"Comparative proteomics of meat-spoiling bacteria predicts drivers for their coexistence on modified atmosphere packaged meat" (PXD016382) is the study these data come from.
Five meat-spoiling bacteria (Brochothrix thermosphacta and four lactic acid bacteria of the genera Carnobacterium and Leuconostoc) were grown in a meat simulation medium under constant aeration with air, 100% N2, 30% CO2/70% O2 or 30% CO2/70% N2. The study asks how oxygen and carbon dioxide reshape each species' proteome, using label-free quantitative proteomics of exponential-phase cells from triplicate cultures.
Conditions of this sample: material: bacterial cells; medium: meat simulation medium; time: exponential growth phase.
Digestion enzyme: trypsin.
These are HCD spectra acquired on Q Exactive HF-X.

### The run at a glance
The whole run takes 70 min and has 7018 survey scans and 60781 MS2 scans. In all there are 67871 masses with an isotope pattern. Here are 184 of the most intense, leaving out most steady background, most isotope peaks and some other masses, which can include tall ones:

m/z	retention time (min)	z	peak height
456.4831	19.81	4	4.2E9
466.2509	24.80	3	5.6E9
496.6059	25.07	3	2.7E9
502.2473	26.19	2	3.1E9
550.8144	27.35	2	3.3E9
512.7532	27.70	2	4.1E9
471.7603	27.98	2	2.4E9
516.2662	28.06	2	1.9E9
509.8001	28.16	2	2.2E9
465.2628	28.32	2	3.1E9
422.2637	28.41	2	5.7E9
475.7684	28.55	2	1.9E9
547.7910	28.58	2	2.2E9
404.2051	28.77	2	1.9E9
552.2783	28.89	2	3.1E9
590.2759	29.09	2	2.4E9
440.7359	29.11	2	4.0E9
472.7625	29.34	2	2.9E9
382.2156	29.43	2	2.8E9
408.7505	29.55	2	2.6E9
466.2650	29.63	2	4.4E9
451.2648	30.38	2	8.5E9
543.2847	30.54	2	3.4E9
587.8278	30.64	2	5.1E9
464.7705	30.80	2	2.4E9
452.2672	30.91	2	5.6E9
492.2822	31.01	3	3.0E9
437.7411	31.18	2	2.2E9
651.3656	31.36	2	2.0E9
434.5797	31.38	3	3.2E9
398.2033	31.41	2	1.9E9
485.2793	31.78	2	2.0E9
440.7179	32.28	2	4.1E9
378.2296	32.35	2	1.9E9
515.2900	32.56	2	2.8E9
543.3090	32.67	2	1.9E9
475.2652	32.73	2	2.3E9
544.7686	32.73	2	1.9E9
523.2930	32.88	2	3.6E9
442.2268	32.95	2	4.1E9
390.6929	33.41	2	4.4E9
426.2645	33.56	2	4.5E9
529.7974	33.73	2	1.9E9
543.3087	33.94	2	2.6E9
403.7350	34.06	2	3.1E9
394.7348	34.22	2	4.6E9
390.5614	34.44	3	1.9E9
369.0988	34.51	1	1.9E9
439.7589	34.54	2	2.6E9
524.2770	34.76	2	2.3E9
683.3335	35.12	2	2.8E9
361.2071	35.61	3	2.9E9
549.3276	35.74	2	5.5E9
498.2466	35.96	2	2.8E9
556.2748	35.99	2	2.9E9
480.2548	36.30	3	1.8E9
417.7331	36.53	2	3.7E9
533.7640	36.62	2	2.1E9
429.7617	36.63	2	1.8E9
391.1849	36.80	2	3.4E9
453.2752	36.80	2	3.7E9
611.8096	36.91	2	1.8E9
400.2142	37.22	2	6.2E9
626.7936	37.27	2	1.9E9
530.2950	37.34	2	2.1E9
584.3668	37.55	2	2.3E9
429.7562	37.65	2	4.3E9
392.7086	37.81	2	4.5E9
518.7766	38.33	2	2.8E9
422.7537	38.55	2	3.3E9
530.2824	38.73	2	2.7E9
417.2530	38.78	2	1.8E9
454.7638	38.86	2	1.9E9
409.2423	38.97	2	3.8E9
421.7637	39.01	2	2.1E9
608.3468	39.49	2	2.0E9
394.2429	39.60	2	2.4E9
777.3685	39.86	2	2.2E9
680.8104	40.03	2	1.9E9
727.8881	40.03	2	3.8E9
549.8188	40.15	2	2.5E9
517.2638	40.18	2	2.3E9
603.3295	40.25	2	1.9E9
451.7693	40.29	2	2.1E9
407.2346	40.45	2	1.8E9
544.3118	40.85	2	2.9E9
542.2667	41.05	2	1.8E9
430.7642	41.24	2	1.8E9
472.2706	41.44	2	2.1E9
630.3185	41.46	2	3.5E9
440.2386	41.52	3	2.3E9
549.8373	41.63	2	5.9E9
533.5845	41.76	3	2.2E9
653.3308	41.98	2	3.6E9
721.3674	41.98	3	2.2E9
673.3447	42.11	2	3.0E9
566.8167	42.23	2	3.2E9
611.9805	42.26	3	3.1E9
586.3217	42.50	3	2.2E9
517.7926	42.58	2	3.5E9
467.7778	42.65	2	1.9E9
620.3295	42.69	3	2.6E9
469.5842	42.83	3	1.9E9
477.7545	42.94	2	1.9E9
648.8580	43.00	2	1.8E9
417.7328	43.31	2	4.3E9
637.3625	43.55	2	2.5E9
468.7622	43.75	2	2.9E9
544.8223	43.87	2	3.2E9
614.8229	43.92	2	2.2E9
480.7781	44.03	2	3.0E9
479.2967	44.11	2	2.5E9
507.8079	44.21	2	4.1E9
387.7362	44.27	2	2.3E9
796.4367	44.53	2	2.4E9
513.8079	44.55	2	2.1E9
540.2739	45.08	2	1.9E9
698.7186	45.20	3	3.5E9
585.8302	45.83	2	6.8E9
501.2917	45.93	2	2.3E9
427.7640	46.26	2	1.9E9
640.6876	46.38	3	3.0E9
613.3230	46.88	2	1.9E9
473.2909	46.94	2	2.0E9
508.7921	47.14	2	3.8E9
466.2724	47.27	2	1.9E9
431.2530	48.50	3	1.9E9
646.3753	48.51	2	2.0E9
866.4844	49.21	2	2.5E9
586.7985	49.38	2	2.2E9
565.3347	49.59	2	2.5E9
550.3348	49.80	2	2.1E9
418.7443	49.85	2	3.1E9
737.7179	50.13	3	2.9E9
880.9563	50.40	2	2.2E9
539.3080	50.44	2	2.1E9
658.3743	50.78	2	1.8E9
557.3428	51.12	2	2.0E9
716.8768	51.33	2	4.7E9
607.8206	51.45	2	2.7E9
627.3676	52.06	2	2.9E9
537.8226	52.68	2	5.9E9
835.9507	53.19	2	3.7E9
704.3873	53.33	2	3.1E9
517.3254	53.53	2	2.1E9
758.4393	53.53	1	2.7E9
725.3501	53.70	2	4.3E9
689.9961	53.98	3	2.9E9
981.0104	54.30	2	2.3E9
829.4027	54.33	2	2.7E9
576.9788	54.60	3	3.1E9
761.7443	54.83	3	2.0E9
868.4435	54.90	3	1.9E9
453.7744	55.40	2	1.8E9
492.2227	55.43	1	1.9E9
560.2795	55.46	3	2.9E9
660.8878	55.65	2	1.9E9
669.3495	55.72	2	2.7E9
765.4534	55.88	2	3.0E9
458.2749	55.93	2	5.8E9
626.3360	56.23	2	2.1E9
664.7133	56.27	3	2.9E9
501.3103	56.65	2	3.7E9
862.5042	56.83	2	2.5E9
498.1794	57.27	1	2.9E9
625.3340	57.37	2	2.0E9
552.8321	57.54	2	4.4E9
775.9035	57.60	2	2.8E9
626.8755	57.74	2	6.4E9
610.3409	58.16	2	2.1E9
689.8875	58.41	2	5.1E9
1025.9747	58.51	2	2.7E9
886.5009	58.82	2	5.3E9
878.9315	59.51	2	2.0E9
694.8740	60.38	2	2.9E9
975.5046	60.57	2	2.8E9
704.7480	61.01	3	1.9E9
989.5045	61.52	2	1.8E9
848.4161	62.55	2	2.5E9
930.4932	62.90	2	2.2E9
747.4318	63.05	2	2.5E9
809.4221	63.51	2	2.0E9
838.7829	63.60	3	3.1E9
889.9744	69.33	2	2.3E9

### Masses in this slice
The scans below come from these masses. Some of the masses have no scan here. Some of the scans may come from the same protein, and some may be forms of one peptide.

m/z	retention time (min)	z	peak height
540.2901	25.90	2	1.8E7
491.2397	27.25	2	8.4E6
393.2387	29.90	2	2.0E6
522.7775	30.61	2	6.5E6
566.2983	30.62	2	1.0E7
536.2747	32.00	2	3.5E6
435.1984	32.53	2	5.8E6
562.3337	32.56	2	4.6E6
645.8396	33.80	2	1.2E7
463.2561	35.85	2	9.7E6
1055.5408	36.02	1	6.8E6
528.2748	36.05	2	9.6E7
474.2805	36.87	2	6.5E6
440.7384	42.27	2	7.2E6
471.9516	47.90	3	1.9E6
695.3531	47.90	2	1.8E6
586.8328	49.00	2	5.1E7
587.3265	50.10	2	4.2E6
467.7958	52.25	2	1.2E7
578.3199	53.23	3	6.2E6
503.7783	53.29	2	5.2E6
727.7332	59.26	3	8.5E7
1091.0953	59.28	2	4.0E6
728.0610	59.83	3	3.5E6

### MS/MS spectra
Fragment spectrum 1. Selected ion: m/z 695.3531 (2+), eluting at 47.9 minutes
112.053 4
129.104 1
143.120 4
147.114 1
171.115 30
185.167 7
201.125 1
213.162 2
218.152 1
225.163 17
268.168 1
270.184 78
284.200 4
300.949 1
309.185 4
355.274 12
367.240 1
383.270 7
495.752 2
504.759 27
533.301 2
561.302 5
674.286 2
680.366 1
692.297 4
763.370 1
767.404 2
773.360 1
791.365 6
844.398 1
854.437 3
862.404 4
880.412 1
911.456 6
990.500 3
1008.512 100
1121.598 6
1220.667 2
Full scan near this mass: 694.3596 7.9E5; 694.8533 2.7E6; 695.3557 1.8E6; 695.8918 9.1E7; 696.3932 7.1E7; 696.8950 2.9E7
Peaks accounted for: nothing assigned
Top hit: unidentified

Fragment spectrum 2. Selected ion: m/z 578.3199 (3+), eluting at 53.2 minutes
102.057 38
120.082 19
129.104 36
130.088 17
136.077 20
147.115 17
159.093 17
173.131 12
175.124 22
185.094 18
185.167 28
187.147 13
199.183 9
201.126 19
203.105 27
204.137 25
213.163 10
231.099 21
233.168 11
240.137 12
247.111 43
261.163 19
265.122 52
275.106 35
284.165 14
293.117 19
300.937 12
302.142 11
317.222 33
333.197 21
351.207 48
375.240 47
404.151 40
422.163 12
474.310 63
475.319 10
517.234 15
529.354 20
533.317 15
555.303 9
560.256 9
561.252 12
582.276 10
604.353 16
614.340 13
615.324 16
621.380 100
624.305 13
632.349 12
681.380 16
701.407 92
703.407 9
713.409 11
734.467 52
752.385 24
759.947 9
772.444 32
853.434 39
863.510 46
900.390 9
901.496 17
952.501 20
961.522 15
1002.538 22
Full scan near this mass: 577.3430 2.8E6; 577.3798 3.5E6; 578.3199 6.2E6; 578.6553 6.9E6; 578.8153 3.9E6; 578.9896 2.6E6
Peaks accounted for: 147.115 is y1, 533.317 is y4, 604.353 is y5, 701.407 is y6, 351.207 is y6++, 772.444 is y7, 901.496 is y8, 1002.538 is y9, 632.349 is b5, 129.104 is y1-H2O, 130.088 is y1-NH3, 240.137 is b2-NH3, 614.340 is b5-H2O, 615.324 is b5-NH3, 713.409 is b6-H2O, 555.303 is internal PAALW[+15.9949], 102.057 is imm E, 120.082 is imm F, 159.093 is imm W
Top hit: QKFDIVTEAPAALW[+15.9949]K (prob. 25%)
From: Peptide-binding protein (KII88_05090, A0AB35FZD4), if the peptide is right

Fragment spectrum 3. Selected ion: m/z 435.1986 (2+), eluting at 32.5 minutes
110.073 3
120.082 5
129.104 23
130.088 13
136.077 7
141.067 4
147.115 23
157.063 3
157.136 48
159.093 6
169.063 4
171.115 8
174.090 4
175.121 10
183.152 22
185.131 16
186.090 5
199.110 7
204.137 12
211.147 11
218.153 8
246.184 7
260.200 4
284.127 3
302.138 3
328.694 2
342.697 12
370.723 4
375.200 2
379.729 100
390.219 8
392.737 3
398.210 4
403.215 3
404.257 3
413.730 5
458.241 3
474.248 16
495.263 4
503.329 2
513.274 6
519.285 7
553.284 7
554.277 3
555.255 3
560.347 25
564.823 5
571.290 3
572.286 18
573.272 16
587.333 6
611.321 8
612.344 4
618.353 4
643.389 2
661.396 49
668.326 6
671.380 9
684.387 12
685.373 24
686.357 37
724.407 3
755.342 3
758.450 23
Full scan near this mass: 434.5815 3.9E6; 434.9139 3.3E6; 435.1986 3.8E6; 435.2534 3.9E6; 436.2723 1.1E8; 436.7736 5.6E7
Peaks accounted for: 147.115 is y1, 204.137 is y2, 390.219 is y3, 553.284 is y4, 755.342 is y6, 129.104 is y1-H2O, 130.088 is y1-NH3, 174.090 is a2, 136.077 is imm Y, 159.093 is imm W
Top hit: NSDYWGK (prob. 90%)
From: Peptide-binding protein (KII88_05090, A0AB35FZD4)
Likely interfering peptide: ANKQELVDSVAK, charge 3, m/z 434.58; its peaks: 186.090 is b2, 218.153 is y2, 404.257 is y4, 519.285 is y5, 571.290 is b5, 618.353 is y6

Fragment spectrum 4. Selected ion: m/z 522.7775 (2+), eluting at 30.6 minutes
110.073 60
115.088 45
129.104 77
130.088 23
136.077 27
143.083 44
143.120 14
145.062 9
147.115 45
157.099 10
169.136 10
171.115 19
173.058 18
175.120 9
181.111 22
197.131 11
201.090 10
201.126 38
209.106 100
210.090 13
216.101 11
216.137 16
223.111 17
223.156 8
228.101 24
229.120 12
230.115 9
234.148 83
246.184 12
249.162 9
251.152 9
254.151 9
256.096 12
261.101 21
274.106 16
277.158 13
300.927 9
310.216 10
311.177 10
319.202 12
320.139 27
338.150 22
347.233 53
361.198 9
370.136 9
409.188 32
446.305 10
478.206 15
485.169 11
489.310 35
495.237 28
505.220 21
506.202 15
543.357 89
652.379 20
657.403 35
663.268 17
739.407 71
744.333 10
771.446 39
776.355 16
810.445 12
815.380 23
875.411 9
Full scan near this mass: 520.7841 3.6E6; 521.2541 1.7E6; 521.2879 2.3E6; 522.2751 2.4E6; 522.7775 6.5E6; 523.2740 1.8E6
Peaks accounted for: 147.115 is y1, 234.148 is y2, 347.233 is y3, 446.305 is y4, 543.357 is y5, 657.403 is y6, 771.446 is y7, 173.058 is b2, 274.106 is b3, 129.104 is y1-H2O, 130.088 is y1-NH3, 216.137 is y2-H2O, 256.096 is b3-H2O, 370.136 is b4-H2O, 485.169 is b5-NH3, 145.062 is a2, 310.216 is internal PVL, 311.177 is internal NPV
Top hit: DGTNNPVLSK (prob. 99%)
From: Peptide-binding protein (KII88_05090, A0AB35FZD4)

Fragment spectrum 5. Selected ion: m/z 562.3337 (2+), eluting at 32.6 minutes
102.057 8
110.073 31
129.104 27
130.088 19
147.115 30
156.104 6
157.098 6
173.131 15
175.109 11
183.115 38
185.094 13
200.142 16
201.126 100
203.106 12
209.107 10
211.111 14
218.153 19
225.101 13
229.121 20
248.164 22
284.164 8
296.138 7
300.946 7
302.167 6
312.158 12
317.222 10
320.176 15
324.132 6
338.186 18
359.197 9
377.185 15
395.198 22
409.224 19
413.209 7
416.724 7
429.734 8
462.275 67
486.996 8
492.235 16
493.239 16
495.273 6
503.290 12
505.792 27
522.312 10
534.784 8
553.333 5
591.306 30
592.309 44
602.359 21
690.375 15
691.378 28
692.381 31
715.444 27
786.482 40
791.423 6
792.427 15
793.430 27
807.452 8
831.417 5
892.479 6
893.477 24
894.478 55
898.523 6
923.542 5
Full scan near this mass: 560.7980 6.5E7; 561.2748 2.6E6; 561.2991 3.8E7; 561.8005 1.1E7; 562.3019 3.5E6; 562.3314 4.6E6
Peaks accounted for: 147.115 is y1, 218.153 is y2, 317.222 is y3, 503.290 is y5, 602.359 is y6, 715.444 is y7, 786.482 is y8, 923.542 is y9, 462.275 is y9++, 505.792 is y10++, 201.126 is b2, 338.186 is b3, 409.224 is b4, 522.312 is b5, 807.452 is b8, 129.104 is y1-H2O, 130.088 is y1-NH3, 200.142 is y2-H2O, 183.115 is b2-H2O, 320.176 is b3-H2O, 173.131 is a2, 553.333 is precursor-H2O++, 157.098 is internal VG, 209.107 is internal HA, 225.101 is internal SH, 296.138 is internal SHA, 102.057 is imm E, 110.073 is imm H
Top hit: ISHAIVGEVAK (prob. 99%)
From: tRNA (Adenine(22)-N(1))-methyltransferase TrmK (C122C_1197, A0A9Q3SX65)
Likely interfering peptide: EVTTVVDETK, charge 2, m/z 560.80; its peaks: 229.121 is b2, 248.164 is y2, 492.235 is y4, 591.306 is y5, 690.375 is y6, 791.423 is y7, 892.479 is y8

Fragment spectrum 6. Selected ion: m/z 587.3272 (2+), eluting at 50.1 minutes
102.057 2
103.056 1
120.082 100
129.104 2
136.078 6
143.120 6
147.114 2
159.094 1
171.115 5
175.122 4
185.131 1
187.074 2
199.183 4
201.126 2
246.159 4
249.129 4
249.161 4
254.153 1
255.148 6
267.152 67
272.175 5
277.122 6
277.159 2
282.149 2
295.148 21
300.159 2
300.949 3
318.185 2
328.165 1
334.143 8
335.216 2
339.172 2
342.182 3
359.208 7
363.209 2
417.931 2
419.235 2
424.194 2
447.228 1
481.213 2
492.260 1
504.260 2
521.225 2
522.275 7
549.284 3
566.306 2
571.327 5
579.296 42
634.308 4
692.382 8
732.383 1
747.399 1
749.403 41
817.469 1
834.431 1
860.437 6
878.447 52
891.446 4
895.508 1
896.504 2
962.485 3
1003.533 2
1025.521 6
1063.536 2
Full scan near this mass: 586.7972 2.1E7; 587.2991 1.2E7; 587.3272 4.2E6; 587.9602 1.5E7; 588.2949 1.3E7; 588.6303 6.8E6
Peaks accounted for: nothing assigned
Top hit: unknown

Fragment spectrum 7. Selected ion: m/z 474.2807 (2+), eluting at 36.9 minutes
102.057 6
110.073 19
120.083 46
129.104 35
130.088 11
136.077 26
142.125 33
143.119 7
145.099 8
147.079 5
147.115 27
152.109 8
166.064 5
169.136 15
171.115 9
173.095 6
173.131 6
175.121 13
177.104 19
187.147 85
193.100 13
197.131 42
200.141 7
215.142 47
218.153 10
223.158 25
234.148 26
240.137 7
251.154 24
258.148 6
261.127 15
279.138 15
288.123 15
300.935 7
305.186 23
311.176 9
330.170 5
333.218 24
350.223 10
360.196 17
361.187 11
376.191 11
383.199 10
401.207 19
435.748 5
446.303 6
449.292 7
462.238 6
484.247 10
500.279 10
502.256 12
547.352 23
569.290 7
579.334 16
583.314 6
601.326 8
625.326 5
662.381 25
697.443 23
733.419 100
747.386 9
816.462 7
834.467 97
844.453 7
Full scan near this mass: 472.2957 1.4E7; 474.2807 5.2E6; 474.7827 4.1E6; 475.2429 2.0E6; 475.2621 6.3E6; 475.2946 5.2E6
Peaks accounted for: 147.115 is y1, 234.148 is y2, 333.218 is y3, 446.303 is y4, 547.352 is y5, 662.381 is y6, 733.419 is y7, 834.467 is y8, 215.142 is b2, 401.207 is b4, 502.256 is b5, 129.104 is y1-H2O, 130.088 is y1-NH3, 816.462 is y8-H2O, 197.131 is b2-H2O, 383.199 is b4-H2O, 484.247 is b5-H2O, 187.147 is a2, 145.099 is internal TA-CO, 173.095 is internal TA, 288.123 is internal TAD, 330.170 is internal DTL
Top hit: ITADTLVSK (prob. 99%)
From: Peptide-binding protein (KII88_05090, A0AB35FZD4)

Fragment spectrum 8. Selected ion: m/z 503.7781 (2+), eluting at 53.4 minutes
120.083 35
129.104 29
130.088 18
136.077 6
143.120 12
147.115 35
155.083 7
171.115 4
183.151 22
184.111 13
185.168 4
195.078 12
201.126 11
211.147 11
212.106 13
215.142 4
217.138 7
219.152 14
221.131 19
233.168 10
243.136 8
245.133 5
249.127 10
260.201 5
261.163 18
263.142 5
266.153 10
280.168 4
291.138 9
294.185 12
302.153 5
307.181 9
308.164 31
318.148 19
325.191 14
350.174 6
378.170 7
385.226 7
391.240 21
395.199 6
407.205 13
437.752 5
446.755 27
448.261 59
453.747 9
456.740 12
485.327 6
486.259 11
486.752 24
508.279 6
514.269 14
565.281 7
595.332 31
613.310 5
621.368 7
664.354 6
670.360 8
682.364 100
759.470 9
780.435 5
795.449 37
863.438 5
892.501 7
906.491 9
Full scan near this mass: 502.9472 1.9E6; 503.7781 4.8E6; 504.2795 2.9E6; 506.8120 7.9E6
Peaks accounted for: 147.115 is y1, 294.185 is y2, 391.240 is y3, 448.261 is y4, 595.332 is y5, 682.364 is y6, 795.449 is y7, 892.501 is y8, 446.755 is y8++, 212.106 is b2, 325.191 is b3, 129.104 is y1-H2O, 130.088 is y1-NH3, 664.354 is y6-H2O, 437.752 is y8-H2O++, 195.078 is b2-NH3, 307.181 is b3-H2O, 308.164 is b3-NH3, 395.199 is b4-NH3, 184.111 is a2, 155.083 is internal GP, 183.151 is internal PL-CO, 201.126 is internal LS, 211.147 is internal PL, 217.138 is internal PF-CO, 245.133 is internal PF, 302.153 is internal FGP, 120.083 is imm F
Top hit: NPLSFGPFK (prob. 99%)
From: Peptide-binding protein (KII88_05090, A0AB35FZD4)

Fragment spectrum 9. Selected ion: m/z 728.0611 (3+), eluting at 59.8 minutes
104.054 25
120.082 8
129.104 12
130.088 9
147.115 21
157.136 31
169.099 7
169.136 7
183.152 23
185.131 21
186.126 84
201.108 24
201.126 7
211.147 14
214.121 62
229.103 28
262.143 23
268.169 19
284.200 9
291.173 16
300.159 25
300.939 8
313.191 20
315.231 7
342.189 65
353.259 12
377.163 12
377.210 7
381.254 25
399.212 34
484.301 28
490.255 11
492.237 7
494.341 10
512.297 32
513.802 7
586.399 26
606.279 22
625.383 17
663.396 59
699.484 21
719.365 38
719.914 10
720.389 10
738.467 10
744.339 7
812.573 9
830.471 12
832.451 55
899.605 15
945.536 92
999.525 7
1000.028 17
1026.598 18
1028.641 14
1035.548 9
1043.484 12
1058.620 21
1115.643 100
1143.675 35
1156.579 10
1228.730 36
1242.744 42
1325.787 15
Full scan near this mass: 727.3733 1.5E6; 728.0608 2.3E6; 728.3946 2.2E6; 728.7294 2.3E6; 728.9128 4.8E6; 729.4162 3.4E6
Peaks accounted for: 147.115 is y1, 262.143 is y2, 490.255 is y4, 830.471 is y7, 1026.598 is y9, 513.802 is y9++, 999.525 is y18++, 185.131 is b2, 300.159 is b3, 1043.484 is b10, 1156.579 is b11, 129.104 is y1-H2O, 130.088 is y1-NH3, 157.136 is a2
Top hit: LADIGSDHAYLPVNLLLN[+0.9840]DK (prob. 85%)
From: tRNA (Adenine(22)-N(1))-methyltransferase TrmK (C122C_1197, A0A9Q3SX65)

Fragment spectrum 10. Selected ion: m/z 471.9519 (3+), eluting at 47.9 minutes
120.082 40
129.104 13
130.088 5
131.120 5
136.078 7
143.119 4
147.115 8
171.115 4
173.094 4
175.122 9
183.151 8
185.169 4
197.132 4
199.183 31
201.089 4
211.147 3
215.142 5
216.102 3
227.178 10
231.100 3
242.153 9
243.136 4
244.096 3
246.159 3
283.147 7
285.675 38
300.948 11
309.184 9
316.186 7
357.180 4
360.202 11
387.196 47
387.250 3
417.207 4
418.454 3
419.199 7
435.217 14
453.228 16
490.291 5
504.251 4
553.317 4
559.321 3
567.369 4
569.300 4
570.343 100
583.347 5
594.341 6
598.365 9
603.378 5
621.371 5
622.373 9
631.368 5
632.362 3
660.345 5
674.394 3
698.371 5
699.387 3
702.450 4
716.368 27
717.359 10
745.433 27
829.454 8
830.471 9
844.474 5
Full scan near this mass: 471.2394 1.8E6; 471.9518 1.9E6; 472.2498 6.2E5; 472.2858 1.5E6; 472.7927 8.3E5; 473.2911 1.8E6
Peaks accounted for: 175.122 is y1, 246.159 is y2, 360.202 is y3, 570.343 is y5, 285.675 is y5++, 598.365 is b6, 745.433 is b7, 553.317 is y5-NH3, 242.153 is internal AVA, 357.180 is internal AVAD, 120.082 is imm F
Top hit: LKAVADFVPLNAR (prob. 99%)
From: tRNA (Adenine(22)-N(1))-methyltransferase TrmK (C122C_1197, A0A9Q3SX65)

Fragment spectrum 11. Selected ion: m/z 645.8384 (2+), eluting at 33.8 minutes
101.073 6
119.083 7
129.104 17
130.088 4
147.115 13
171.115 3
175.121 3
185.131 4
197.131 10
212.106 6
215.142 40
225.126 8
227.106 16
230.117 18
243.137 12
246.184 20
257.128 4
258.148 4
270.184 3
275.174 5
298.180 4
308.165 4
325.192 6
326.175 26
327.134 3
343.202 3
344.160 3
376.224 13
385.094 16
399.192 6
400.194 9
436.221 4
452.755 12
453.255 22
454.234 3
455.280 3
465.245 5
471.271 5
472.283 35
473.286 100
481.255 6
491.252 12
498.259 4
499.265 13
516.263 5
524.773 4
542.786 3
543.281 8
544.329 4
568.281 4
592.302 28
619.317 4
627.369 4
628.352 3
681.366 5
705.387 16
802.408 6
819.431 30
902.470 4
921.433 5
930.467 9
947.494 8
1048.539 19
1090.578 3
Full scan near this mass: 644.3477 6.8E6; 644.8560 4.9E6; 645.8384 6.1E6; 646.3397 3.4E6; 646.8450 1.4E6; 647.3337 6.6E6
Peaks accounted for: 147.115 is y1, 275.174 is y2, 376.224 is y3, 491.252 is y4, 592.302 is y5, 705.387 is y6, 819.431 is y7, 947.494 is y8, 1048.539 is y9, 524.773 is y9++, 243.137 is b2, 129.104 is y1-H2O, 130.088 is y1-NH3, 258.148 is y2-NH3, 802.408 is y7-NH3, 930.467 is y8-NH3, 465.245 is y8-H2O++, 516.263 is y9-NH3++, 225.126 is b2-H2O, 326.175 is b3-H2O, 454.234 is b4-H2O, 568.281 is b5-H2O, 681.366 is b6-H2O, 215.142 is a2, 212.106 is internal TQ-H2O, 230.117 is internal TQ, 325.192 is internal LTQ-H2O, 343.202 is internal LTQ, 344.160 is internal TQN, 101.073 is imm Q
Top hit: ELTQNLTDTQK (prob. 99%)
From: a variant or close relative of Peptide-binding protein (KII88_05090, A0AB35FZD4)

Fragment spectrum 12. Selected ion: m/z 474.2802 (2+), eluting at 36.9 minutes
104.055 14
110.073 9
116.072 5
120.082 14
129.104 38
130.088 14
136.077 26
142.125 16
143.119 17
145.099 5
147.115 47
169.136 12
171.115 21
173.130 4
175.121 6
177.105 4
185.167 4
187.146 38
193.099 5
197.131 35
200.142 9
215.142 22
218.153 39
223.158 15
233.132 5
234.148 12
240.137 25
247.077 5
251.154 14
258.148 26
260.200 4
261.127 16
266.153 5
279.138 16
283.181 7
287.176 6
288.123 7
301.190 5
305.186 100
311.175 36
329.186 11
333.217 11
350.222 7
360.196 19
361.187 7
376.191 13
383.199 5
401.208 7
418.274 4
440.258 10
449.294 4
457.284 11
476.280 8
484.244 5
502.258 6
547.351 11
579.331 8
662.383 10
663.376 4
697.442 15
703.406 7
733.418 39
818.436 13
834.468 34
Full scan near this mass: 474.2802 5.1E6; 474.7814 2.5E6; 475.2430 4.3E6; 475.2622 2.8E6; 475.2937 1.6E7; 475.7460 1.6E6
The same precursor as scan 7 and at about the same time. Shared peaks include that scan's b5, y1, y2, y3, y5, y6, y7 and y8.
Peaks accounted for: 147.115 is y1, 234.148 is y2, 333.217 is y3, 547.351 is y5, 662.383 is y6, 733.418 is y7, 834.468 is y8, 215.142 is b2, 401.208 is b4, 502.258 is b5, 129.104 is y1-H2O, 130.088 is y1-NH3, 197.131 is b2-H2O, 383.199 is b4-H2O, 484.244 is b5-H2O, 187.146 is a2, 288.123 is internal TAD
Top hit: ITADTLVSK (prob. 99%)
From: Peptide-binding protein (KII88_05090, A0AB35FZD4)

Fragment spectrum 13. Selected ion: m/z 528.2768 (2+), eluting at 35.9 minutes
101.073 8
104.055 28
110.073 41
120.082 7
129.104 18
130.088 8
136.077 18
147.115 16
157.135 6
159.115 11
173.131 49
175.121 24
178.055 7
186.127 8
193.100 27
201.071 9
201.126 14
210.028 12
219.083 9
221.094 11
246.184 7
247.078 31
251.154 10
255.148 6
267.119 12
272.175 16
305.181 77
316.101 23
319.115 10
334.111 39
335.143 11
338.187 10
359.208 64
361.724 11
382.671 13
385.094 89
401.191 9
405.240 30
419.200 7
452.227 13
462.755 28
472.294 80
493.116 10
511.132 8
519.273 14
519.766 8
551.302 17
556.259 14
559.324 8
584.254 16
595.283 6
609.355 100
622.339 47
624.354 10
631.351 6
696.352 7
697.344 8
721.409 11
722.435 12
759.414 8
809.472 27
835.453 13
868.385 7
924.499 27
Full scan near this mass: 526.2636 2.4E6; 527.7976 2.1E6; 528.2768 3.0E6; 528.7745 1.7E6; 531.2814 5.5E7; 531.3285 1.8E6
Peaks accounted for: 175.121 is y1, 272.175 is y2, 359.208 is y3, 472.294 is y4, 609.355 is y5, 305.181 is y5++, 722.435 is y6, 361.724 is y6++, 809.472 is y7, 405.240 is y7++, 924.499 is y8, 462.755 is y8++, 247.078 is b2, 334.111 is b3, 584.254 is b5, 697.344 is b6, 255.148 is y2-NH3, 316.101 is b3-H2O, 219.083 is a2, 556.259 is a5, 519.273 is precursor-H2O++, 519.766 is precursor-NH3++, 173.131 is internal SI-CO, 201.126 is internal SI, 251.154 is internal IH, 338.187 is internal SIH, 104.055 is imm M, 110.073 is imm H
Top hit: MDSIHLSPR (prob. 99%)
From: tRNA (Adenine(22)-N(1))-methyltransferase TrmK (C122C_1197, A0A9Q3SX65)

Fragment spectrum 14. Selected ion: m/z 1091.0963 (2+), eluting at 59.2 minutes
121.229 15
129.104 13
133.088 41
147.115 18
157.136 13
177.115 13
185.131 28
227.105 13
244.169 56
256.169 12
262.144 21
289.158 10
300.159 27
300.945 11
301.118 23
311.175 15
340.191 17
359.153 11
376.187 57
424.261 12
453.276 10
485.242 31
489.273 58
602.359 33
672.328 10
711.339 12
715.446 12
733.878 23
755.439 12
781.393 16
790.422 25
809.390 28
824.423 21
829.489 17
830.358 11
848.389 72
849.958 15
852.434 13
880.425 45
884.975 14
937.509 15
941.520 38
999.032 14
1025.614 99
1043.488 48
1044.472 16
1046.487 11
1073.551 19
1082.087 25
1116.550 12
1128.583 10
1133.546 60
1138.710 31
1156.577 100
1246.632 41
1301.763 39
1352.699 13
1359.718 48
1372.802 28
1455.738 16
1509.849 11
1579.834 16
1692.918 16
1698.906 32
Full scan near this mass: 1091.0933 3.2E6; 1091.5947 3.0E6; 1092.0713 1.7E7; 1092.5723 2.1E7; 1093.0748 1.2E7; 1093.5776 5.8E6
Against scan 9, the neutral mass is about 0.98 Da lighter. Recurring here: scan 9's b2, b3, b10, b11, y1 and y2. Shifted by that mass, divided by the ion's charge: that scan's y4 to 489.273, y7 to 829.489, y9 to 1025.614, y18++ to 999.032.
Peaks accounted for: 147.115 is y1, 262.144 is y2, 376.187 is y3, 489.273 is y4, 602.359 is y5, 715.446 is y6, 829.489 is y7, 1025.614 is y9, 1301.763 is y11, 1372.802 is y12, 1509.849 is y13, 755.439 is y13++, 884.975 is y16++, 941.520 is y17++, 999.032 is y18++, 185.131 is b2, 300.159 is b3, 672.328 is b7, 809.390 is b8, 880.425 is b9, 1043.488 is b10, 1156.577 is b11, 1352.699 is b13, 733.878 is b14++, 1579.834 is b15, 790.422 is b15++, 1692.918 is b16, 129.104 is y1-H2O, 157.136 is a2, 781.393 is a8, 852.434 is a9, 1128.583 is a11, 1082.087 is precursor-H2O++, 311.175 is internal PVN, 424.261 is internal LPVN
Top hit: LADIGSDHAYLPVNLLLNDK (prob. 99%)
From: tRNA (Adenine(22)-N(1))-methyltransferase TrmK (C122C_1197, A0A9Q3SX65)
Likely interfering peptide: ALANDPEILISDEATSALDPK, charge 2, m/z 1092.07; its peaks: 244.169 is y2, 256.169 is b3, 485.242 is b5, 711.339 is b7, 824.423 is b8, 937.509 is b9, 1133.546 is y11, 1246.632 is y12, 1359.718 is y13, 1698.906 is y16

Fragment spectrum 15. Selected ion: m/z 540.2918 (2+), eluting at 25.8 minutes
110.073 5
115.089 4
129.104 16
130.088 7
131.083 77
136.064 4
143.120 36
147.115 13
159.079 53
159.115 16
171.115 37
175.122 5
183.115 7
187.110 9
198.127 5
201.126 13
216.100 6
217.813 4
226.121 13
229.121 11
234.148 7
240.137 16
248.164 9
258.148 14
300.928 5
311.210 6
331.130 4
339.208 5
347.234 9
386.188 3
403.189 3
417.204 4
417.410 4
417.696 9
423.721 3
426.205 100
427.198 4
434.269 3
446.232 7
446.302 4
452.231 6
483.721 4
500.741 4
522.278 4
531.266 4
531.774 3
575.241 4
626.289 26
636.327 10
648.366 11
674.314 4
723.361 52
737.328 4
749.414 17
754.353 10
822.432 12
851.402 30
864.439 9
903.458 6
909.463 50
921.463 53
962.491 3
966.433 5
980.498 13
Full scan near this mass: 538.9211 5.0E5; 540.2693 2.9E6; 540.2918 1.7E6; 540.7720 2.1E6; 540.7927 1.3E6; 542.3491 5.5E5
Peaks accounted for: 147.115 is y1, 347.234 is y3, 434.269 is y4, 636.327 is y6, 723.361 is y7, 822.432 is y8, 909.463 is y9, 980.498 is y10, 171.115 is b2, 258.148 is b3, 129.104 is y1-H2O, 130.088 is y1-NH3, 446.232 is y9-H2O++, 962.491 is y10-H2O, 240.137 is b3-H2O, 339.208 is b4-H2O, 143.120 is a2, 531.774 is precursor-NH3++, 403.189 is internal DSTV
Top hit: VASVSSDSTVK (prob. 99%)
From: Peptide-binding protein (KII88_05090, A0AB35FZD4)
Likely interfering peptide: SAGDTSDVVTK, charge 2, m/z 540.27; its peaks: 159.079 is b2, 216.100 is b3, 248.164 is y2, 331.130 is b4, 446.302 is y4, 648.366 is y6, 749.414 is y7, 864.439 is y8, 921.463 is y9

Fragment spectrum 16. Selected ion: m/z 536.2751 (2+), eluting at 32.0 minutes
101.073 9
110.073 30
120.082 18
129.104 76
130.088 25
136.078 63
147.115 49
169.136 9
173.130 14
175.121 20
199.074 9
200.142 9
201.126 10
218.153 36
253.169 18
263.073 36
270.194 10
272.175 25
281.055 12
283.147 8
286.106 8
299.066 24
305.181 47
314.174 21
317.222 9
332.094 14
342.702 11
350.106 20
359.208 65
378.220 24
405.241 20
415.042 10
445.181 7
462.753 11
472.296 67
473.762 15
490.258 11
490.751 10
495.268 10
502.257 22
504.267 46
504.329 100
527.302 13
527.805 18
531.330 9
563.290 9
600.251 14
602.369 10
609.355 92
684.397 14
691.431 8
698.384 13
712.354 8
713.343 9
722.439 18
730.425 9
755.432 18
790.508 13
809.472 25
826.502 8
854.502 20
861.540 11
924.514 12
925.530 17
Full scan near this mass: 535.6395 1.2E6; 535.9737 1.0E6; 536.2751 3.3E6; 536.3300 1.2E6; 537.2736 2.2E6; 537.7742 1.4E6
Compared with scan 13, the neutral mass is about 16.00 Da heavier. The peaks in common include that scan's y3, y4, y5, y5++, y6, y7, y7++ and y8++. Shifted by that mass: that scan's b2 to 263.073, b3 to 350.106, b5 to 600.251, b6 to 713.343.
Peaks accounted for: 175.121 is y1, 272.175 is y2, 359.208 is y3, 472.296 is y4, 609.355 is y5, 305.181 is y5++, 722.439 is y6, 809.472 is y7, 405.241 is y7++, 462.753 is y8++, 263.073 is b2, 350.106 is b3, 600.251 is b5, 713.343 is b6, 199.074 is b2-CH4SO, 286.106 is b3-CH4SO, 332.094 is b3-H2O, 445.181 is b4-H2O, 110.073 is imm H
Top hit: M[+15.9949]DSIHLSPR (prob. 99%)
From: tRNA (Adenine(22)-N(1))-methyltransferase TrmK (C122C_1197, A0A9Q3SX65)

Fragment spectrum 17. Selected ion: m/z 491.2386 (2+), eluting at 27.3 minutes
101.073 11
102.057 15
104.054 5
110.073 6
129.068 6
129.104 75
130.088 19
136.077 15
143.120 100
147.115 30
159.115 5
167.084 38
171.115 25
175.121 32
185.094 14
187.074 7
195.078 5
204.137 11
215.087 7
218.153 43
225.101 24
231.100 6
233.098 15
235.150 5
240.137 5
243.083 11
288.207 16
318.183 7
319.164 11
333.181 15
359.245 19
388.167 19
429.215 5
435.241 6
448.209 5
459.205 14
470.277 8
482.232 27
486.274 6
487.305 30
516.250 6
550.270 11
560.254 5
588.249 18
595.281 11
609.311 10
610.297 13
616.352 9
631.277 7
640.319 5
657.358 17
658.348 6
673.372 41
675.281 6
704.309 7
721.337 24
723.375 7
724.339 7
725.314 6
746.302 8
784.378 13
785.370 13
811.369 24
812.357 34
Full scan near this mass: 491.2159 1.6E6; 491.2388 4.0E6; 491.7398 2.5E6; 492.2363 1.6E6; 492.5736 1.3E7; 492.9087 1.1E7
Peaks accounted for: 147.115 is y1, 204.137 is y2, 318.183 is y3, 609.311 is y5, 724.339 is y6, 811.369 is y7, 171.115 is b2, 129.104 is y1-H2O, 130.088 is y1-NH3, 429.215 is y4-NH3, 240.137 is b3-H2O, 143.120 is a2, 482.232 is precursor-H2O++, 101.073 is imm Q, 136.077 is imm Y
Top hit: GLSDYQNGK (prob. 90%)
From: a variant or close relative of Peptide-binding protein (KII88_05090, A0AB35FZD4)

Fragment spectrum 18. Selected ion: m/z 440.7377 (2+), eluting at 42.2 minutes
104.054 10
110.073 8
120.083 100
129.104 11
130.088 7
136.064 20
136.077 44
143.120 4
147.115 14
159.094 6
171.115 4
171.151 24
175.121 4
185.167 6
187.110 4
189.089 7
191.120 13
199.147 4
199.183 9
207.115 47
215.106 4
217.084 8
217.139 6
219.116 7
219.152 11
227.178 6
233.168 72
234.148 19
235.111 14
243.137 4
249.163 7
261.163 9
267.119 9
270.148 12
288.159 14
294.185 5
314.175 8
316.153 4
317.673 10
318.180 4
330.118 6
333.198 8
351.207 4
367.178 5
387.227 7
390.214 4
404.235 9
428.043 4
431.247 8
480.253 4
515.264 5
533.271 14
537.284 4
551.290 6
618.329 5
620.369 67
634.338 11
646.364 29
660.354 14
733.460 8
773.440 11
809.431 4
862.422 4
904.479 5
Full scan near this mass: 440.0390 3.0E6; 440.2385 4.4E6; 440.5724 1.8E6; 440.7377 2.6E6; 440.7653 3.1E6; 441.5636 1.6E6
Peaks accounted for: 147.115 is y1, 333.198 is y2, 404.235 is y3, 646.364 is y5, 809.431 is y6, 235.111 is b2, 129.104 is y1-H2O, 130.088 is y1-NH3, 515.264 is y4-H2O, 207.115 is a2, 136.077 is imm Y, 159.094 is imm W
Top hit: AYIEAWK (prob. 99%)
From: Peptide-binding protein (KII88_05090, A0AB35FZD4)
Likely interfering peptide: VVDTMITQHFK, charge 3, m/z 440.24; its peaks: 199.147 is b2, 294.185 is y2, 314.175 is b3, 431.247 is y3, 660.354 is y5, 773.440 is y6, 904.479 is y7

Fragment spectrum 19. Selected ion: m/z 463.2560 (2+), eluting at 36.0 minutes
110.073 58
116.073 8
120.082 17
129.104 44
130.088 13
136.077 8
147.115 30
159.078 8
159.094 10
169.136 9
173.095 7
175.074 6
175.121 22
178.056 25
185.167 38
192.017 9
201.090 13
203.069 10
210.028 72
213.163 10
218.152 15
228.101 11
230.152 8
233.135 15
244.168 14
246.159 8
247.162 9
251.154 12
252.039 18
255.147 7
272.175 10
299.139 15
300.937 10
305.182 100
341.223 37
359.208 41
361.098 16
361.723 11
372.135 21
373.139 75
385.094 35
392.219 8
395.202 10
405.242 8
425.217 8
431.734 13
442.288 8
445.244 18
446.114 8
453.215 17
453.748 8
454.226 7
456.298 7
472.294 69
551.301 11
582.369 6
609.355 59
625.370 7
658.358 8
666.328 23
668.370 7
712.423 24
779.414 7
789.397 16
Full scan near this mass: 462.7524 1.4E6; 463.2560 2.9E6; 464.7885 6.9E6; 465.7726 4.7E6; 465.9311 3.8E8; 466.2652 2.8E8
Peaks accounted for: 175.121 is y1, 272.175 is y2, 359.208 is y3, 472.294 is y4, 609.355 is y5, 305.182 is y5++, 361.723 is y6++, 405.242 is y7++, 203.069 is b2, 453.215 is b4, 255.147 is y2-NH3, 175.074 is a2, 425.217 is a4, 453.748 is precursor-H2O++, 110.073 is imm H
Top hit: DSIHLSPR picked at isotope +1 (prob. 99%)
From: tRNA (Adenine(22)-N(1))-methyltransferase TrmK (C122C_1197, A0A9Q3SX65)

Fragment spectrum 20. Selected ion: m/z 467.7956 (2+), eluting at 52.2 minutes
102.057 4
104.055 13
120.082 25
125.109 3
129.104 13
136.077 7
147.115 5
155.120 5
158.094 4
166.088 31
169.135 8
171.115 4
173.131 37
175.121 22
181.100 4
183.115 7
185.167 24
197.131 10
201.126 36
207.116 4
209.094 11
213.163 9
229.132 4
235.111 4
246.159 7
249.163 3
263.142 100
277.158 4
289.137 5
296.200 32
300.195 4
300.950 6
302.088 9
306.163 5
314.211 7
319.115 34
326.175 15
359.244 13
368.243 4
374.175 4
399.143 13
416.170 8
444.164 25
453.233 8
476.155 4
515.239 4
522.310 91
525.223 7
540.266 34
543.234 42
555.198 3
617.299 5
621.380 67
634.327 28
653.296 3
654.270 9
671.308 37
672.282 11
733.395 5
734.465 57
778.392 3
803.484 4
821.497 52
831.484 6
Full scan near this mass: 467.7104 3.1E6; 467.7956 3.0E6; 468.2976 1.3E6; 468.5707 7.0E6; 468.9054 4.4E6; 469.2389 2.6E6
Peaks accounted for: 175.121 is y1, 246.159 is y2, 359.244 is y3, 522.310 is y4, 621.380 is y5, 734.465 is y6, 821.497 is y7, 201.126 is b2, 314.211 is b3, 158.094 is y1-NH3, 229.132 is y2-NH3, 803.484 is y7-H2O, 183.115 is b2-H2O, 296.200 is b3-H2O, 173.131 is a2, 185.167 is internal LV-CO, 213.163 is internal LV, 249.163 is internal YL-CO, 263.142 is internal VY, 277.158 is internal YL, 300.195 is internal SLV, 136.077 is imm Y
Top hit: LSLVYLAR (prob. 99%)
From: Peptide-binding protein (KII88_05090, A0AB35FZD4)

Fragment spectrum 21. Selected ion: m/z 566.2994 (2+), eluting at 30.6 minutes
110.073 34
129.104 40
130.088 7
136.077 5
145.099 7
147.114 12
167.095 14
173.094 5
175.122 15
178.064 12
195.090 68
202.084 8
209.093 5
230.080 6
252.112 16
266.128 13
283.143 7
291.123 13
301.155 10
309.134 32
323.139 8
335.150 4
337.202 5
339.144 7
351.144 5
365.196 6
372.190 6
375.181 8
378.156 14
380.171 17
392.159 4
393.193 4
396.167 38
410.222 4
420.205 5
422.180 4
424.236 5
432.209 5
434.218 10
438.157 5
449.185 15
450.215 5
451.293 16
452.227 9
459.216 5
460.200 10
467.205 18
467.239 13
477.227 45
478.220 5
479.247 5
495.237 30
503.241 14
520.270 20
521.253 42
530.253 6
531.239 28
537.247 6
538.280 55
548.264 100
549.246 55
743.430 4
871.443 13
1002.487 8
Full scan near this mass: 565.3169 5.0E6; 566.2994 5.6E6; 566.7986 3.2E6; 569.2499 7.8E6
Peaks accounted for: 147.114 is y1, 871.443 is y7, 1002.487 is y8, 129.104 is y1-H2O, 130.088 is y1-NH3, 136.077 is imm Y
Top hit: KMFYNNSVK picked at isotope +1 (prob. 40%)
From: a variant or close relative of Peptide-binding protein (KII88_05090, A0AB35FZD4), if the peptide is right

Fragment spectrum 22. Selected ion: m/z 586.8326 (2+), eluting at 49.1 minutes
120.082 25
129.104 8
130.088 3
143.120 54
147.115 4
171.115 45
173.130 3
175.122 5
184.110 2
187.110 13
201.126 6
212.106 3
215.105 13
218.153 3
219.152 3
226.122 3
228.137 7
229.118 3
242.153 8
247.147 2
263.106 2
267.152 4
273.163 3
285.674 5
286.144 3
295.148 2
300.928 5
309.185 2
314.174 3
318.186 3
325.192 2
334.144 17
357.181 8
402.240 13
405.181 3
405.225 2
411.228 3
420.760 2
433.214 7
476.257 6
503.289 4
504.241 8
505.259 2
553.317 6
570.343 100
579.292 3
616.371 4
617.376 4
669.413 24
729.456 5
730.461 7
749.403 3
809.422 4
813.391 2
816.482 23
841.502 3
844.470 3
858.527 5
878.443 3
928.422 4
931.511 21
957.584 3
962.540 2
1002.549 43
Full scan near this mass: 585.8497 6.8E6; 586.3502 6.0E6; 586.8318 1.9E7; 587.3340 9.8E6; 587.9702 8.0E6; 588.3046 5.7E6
Compared with scan 10, this peptide measures about 241.18 Da lighter. The peaks in common include scan 10's y1, y5 and y5++. Moved by the same mass: that scan's b6 to 357.181 (b4 here).
Peaks accounted for: 175.122 is y1, 570.343 is y5, 285.674 is y5++, 669.413 is y6, 816.482 is y7, 931.511 is y8, 1002.549 is y9, 171.115 is b2, 242.153 is b3, 357.181 is b4, 553.317 is y5-NH3, 143.120 is a2, 219.152 is internal FV-CO, 228.137 is internal LN, 247.147 is internal FV, 263.106 is internal DF, 286.144 is internal VAD, 325.192 is internal PLN, 334.144 is internal ADF, 433.214 is internal VADF, 120.082 is imm F
Top hit: AVADFVPLNAR (prob. 99%)
From: tRNA (Adenine(22)-N(1))-methyltransferase TrmK (C122C_1197, A0A9Q3SX65)
Likely interfering peptide: DVVQLITPGTK, charge 2, m/z 585.85; its peaks: 147.115 is y1, 215.105 is b2, 314.174 is b3, 402.240 is y4, 503.289 is y5, 616.371 is y6, 729.456 is y7

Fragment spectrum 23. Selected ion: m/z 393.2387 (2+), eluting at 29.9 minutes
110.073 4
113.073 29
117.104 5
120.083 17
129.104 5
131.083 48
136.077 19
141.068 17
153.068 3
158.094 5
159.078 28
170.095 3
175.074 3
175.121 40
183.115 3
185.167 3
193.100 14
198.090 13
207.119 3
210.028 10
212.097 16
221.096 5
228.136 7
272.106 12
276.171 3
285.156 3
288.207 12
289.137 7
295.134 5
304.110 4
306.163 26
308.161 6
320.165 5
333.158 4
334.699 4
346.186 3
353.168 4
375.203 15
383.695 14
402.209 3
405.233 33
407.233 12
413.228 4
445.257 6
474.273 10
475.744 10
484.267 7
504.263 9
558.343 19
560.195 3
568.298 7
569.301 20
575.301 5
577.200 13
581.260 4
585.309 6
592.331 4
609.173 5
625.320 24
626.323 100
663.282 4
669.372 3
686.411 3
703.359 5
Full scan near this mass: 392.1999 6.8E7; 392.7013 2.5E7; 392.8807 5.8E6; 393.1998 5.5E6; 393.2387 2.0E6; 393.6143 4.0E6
Peaks accounted for: 175.121 is y1, 346.186 is y3, 445.257 is y4, 558.343 is y5, 686.411 is y6, 228.136 is b2, 158.094 is y1-NH3, 669.372 is y6-NH3
Top hit: VQLVNGR (prob. 60%)
From: Peptide-binding protein (KII88_05090, A0AB35FZD4), if the peptide is right
Likely interfering peptide: ARFEAQVAER, charge 3, m/z 392.88; its peaks: 375.203 is y3, 474.273 is y4, 504.263 is b4, 575.301 is b5, 703.359 is b6

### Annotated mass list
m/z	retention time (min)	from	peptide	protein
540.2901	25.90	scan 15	VASVSSDSTVK	Peptide-binding protein (A0AB35FZD4)
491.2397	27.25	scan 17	GLSDYQNGK	a variant or close relative of Peptide-binding protein (A0AB35FZD4)
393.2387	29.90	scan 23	VQLVNGR (uncertain)	Peptide-binding protein (A0AB35FZD4), if the peptide is right
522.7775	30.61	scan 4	DGTNNPVLSK	Peptide-binding protein (A0AB35FZD4)
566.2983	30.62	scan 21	KMFYNNSVK picked at isotope +1 (only a guess)	a variant or close relative of Peptide-binding protein (A0AB35FZD4), if the peptide is right
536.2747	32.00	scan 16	M[+15.9949]DSIHLSPR	tRNA (Adenine(22)-N(1))-methyltransferase TrmK (A0A9Q3SX65)
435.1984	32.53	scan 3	NSDYWGK	Peptide-binding protein (A0AB35FZD4)
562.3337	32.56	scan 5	ISHAIVGEVAK	tRNA (Adenine(22)-N(1))-methyltransferase TrmK (A0A9Q3SX65)
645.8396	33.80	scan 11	ELTQNLTDTQK	a variant or close relative of Peptide-binding protein (A0AB35FZD4)
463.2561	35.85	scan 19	DSIHLSPR picked at isotope +1	tRNA (Adenine(22)-N(1))-methyltransferase TrmK (A0A9Q3SX65)
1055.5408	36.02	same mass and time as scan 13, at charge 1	MDSIHLSPR	tRNA (Adenine(22)-N(1))-methyltransferase TrmK (A0A9Q3SX65)
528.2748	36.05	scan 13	MDSIHLSPR	tRNA (Adenine(22)-N(1))-methyltransferase TrmK (A0A9Q3SX65)
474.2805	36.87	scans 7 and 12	ITADTLVSK	Peptide-binding protein (A0AB35FZD4)
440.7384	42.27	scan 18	AYIEAWK	Peptide-binding protein (A0AB35FZD4)
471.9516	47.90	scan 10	LKAVADFVPLNAR	tRNA (Adenine(22)-N(1))-methyltransferase TrmK (A0A9Q3SX65)
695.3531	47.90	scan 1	unassigned	-
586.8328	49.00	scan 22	AVADFVPLNAR	tRNA (Adenine(22)-N(1))-methyltransferase TrmK (A0A9Q3SX65)
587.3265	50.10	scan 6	unassigned	-
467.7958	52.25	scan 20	LSLVYLAR	Peptide-binding protein (A0AB35FZD4)
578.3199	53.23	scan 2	QKFDIVTEAPAALW[+15.9949]K (only a guess)	Peptide-binding protein (A0AB35FZD4), if the peptide is right
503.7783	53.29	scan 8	NPLSFGPFK	Peptide-binding protein (A0AB35FZD4)
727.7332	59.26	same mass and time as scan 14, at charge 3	LADIGSDHAYLPVNLLLNDK	tRNA (Adenine(22)-N(1))-methyltransferase TrmK (A0A9Q3SX65)
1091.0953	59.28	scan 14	LADIGSDHAYLPVNLLLNDK	tRNA (Adenine(22)-N(1))-methyltransferase TrmK (A0A9Q3SX65)
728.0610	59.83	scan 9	LADIGSDHAYLPVNLLLN[+0.9840]DK	tRNA (Adenine(22)-N(1))-methyltransferase TrmK (A0A9Q3SX65)

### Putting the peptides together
- Scans 3, 4, 7, 8, 11, 12, 15, 17, 18 and 20: 9 peptides of Peptide-binding protein (KII88_05090, A0AB35FZD4) or of its close relatives. Scans 2, 21 and 23 may belong here too.
- Scans 5, 9, 10, 13, 14, 16, 19 and 22: 6 peptides of tRNA (Adenine(22)-N(1))-methyltransferase TrmK (C122C_1197, A0A9Q3SX65). These scans cover residues 1-53 of its 231 residues.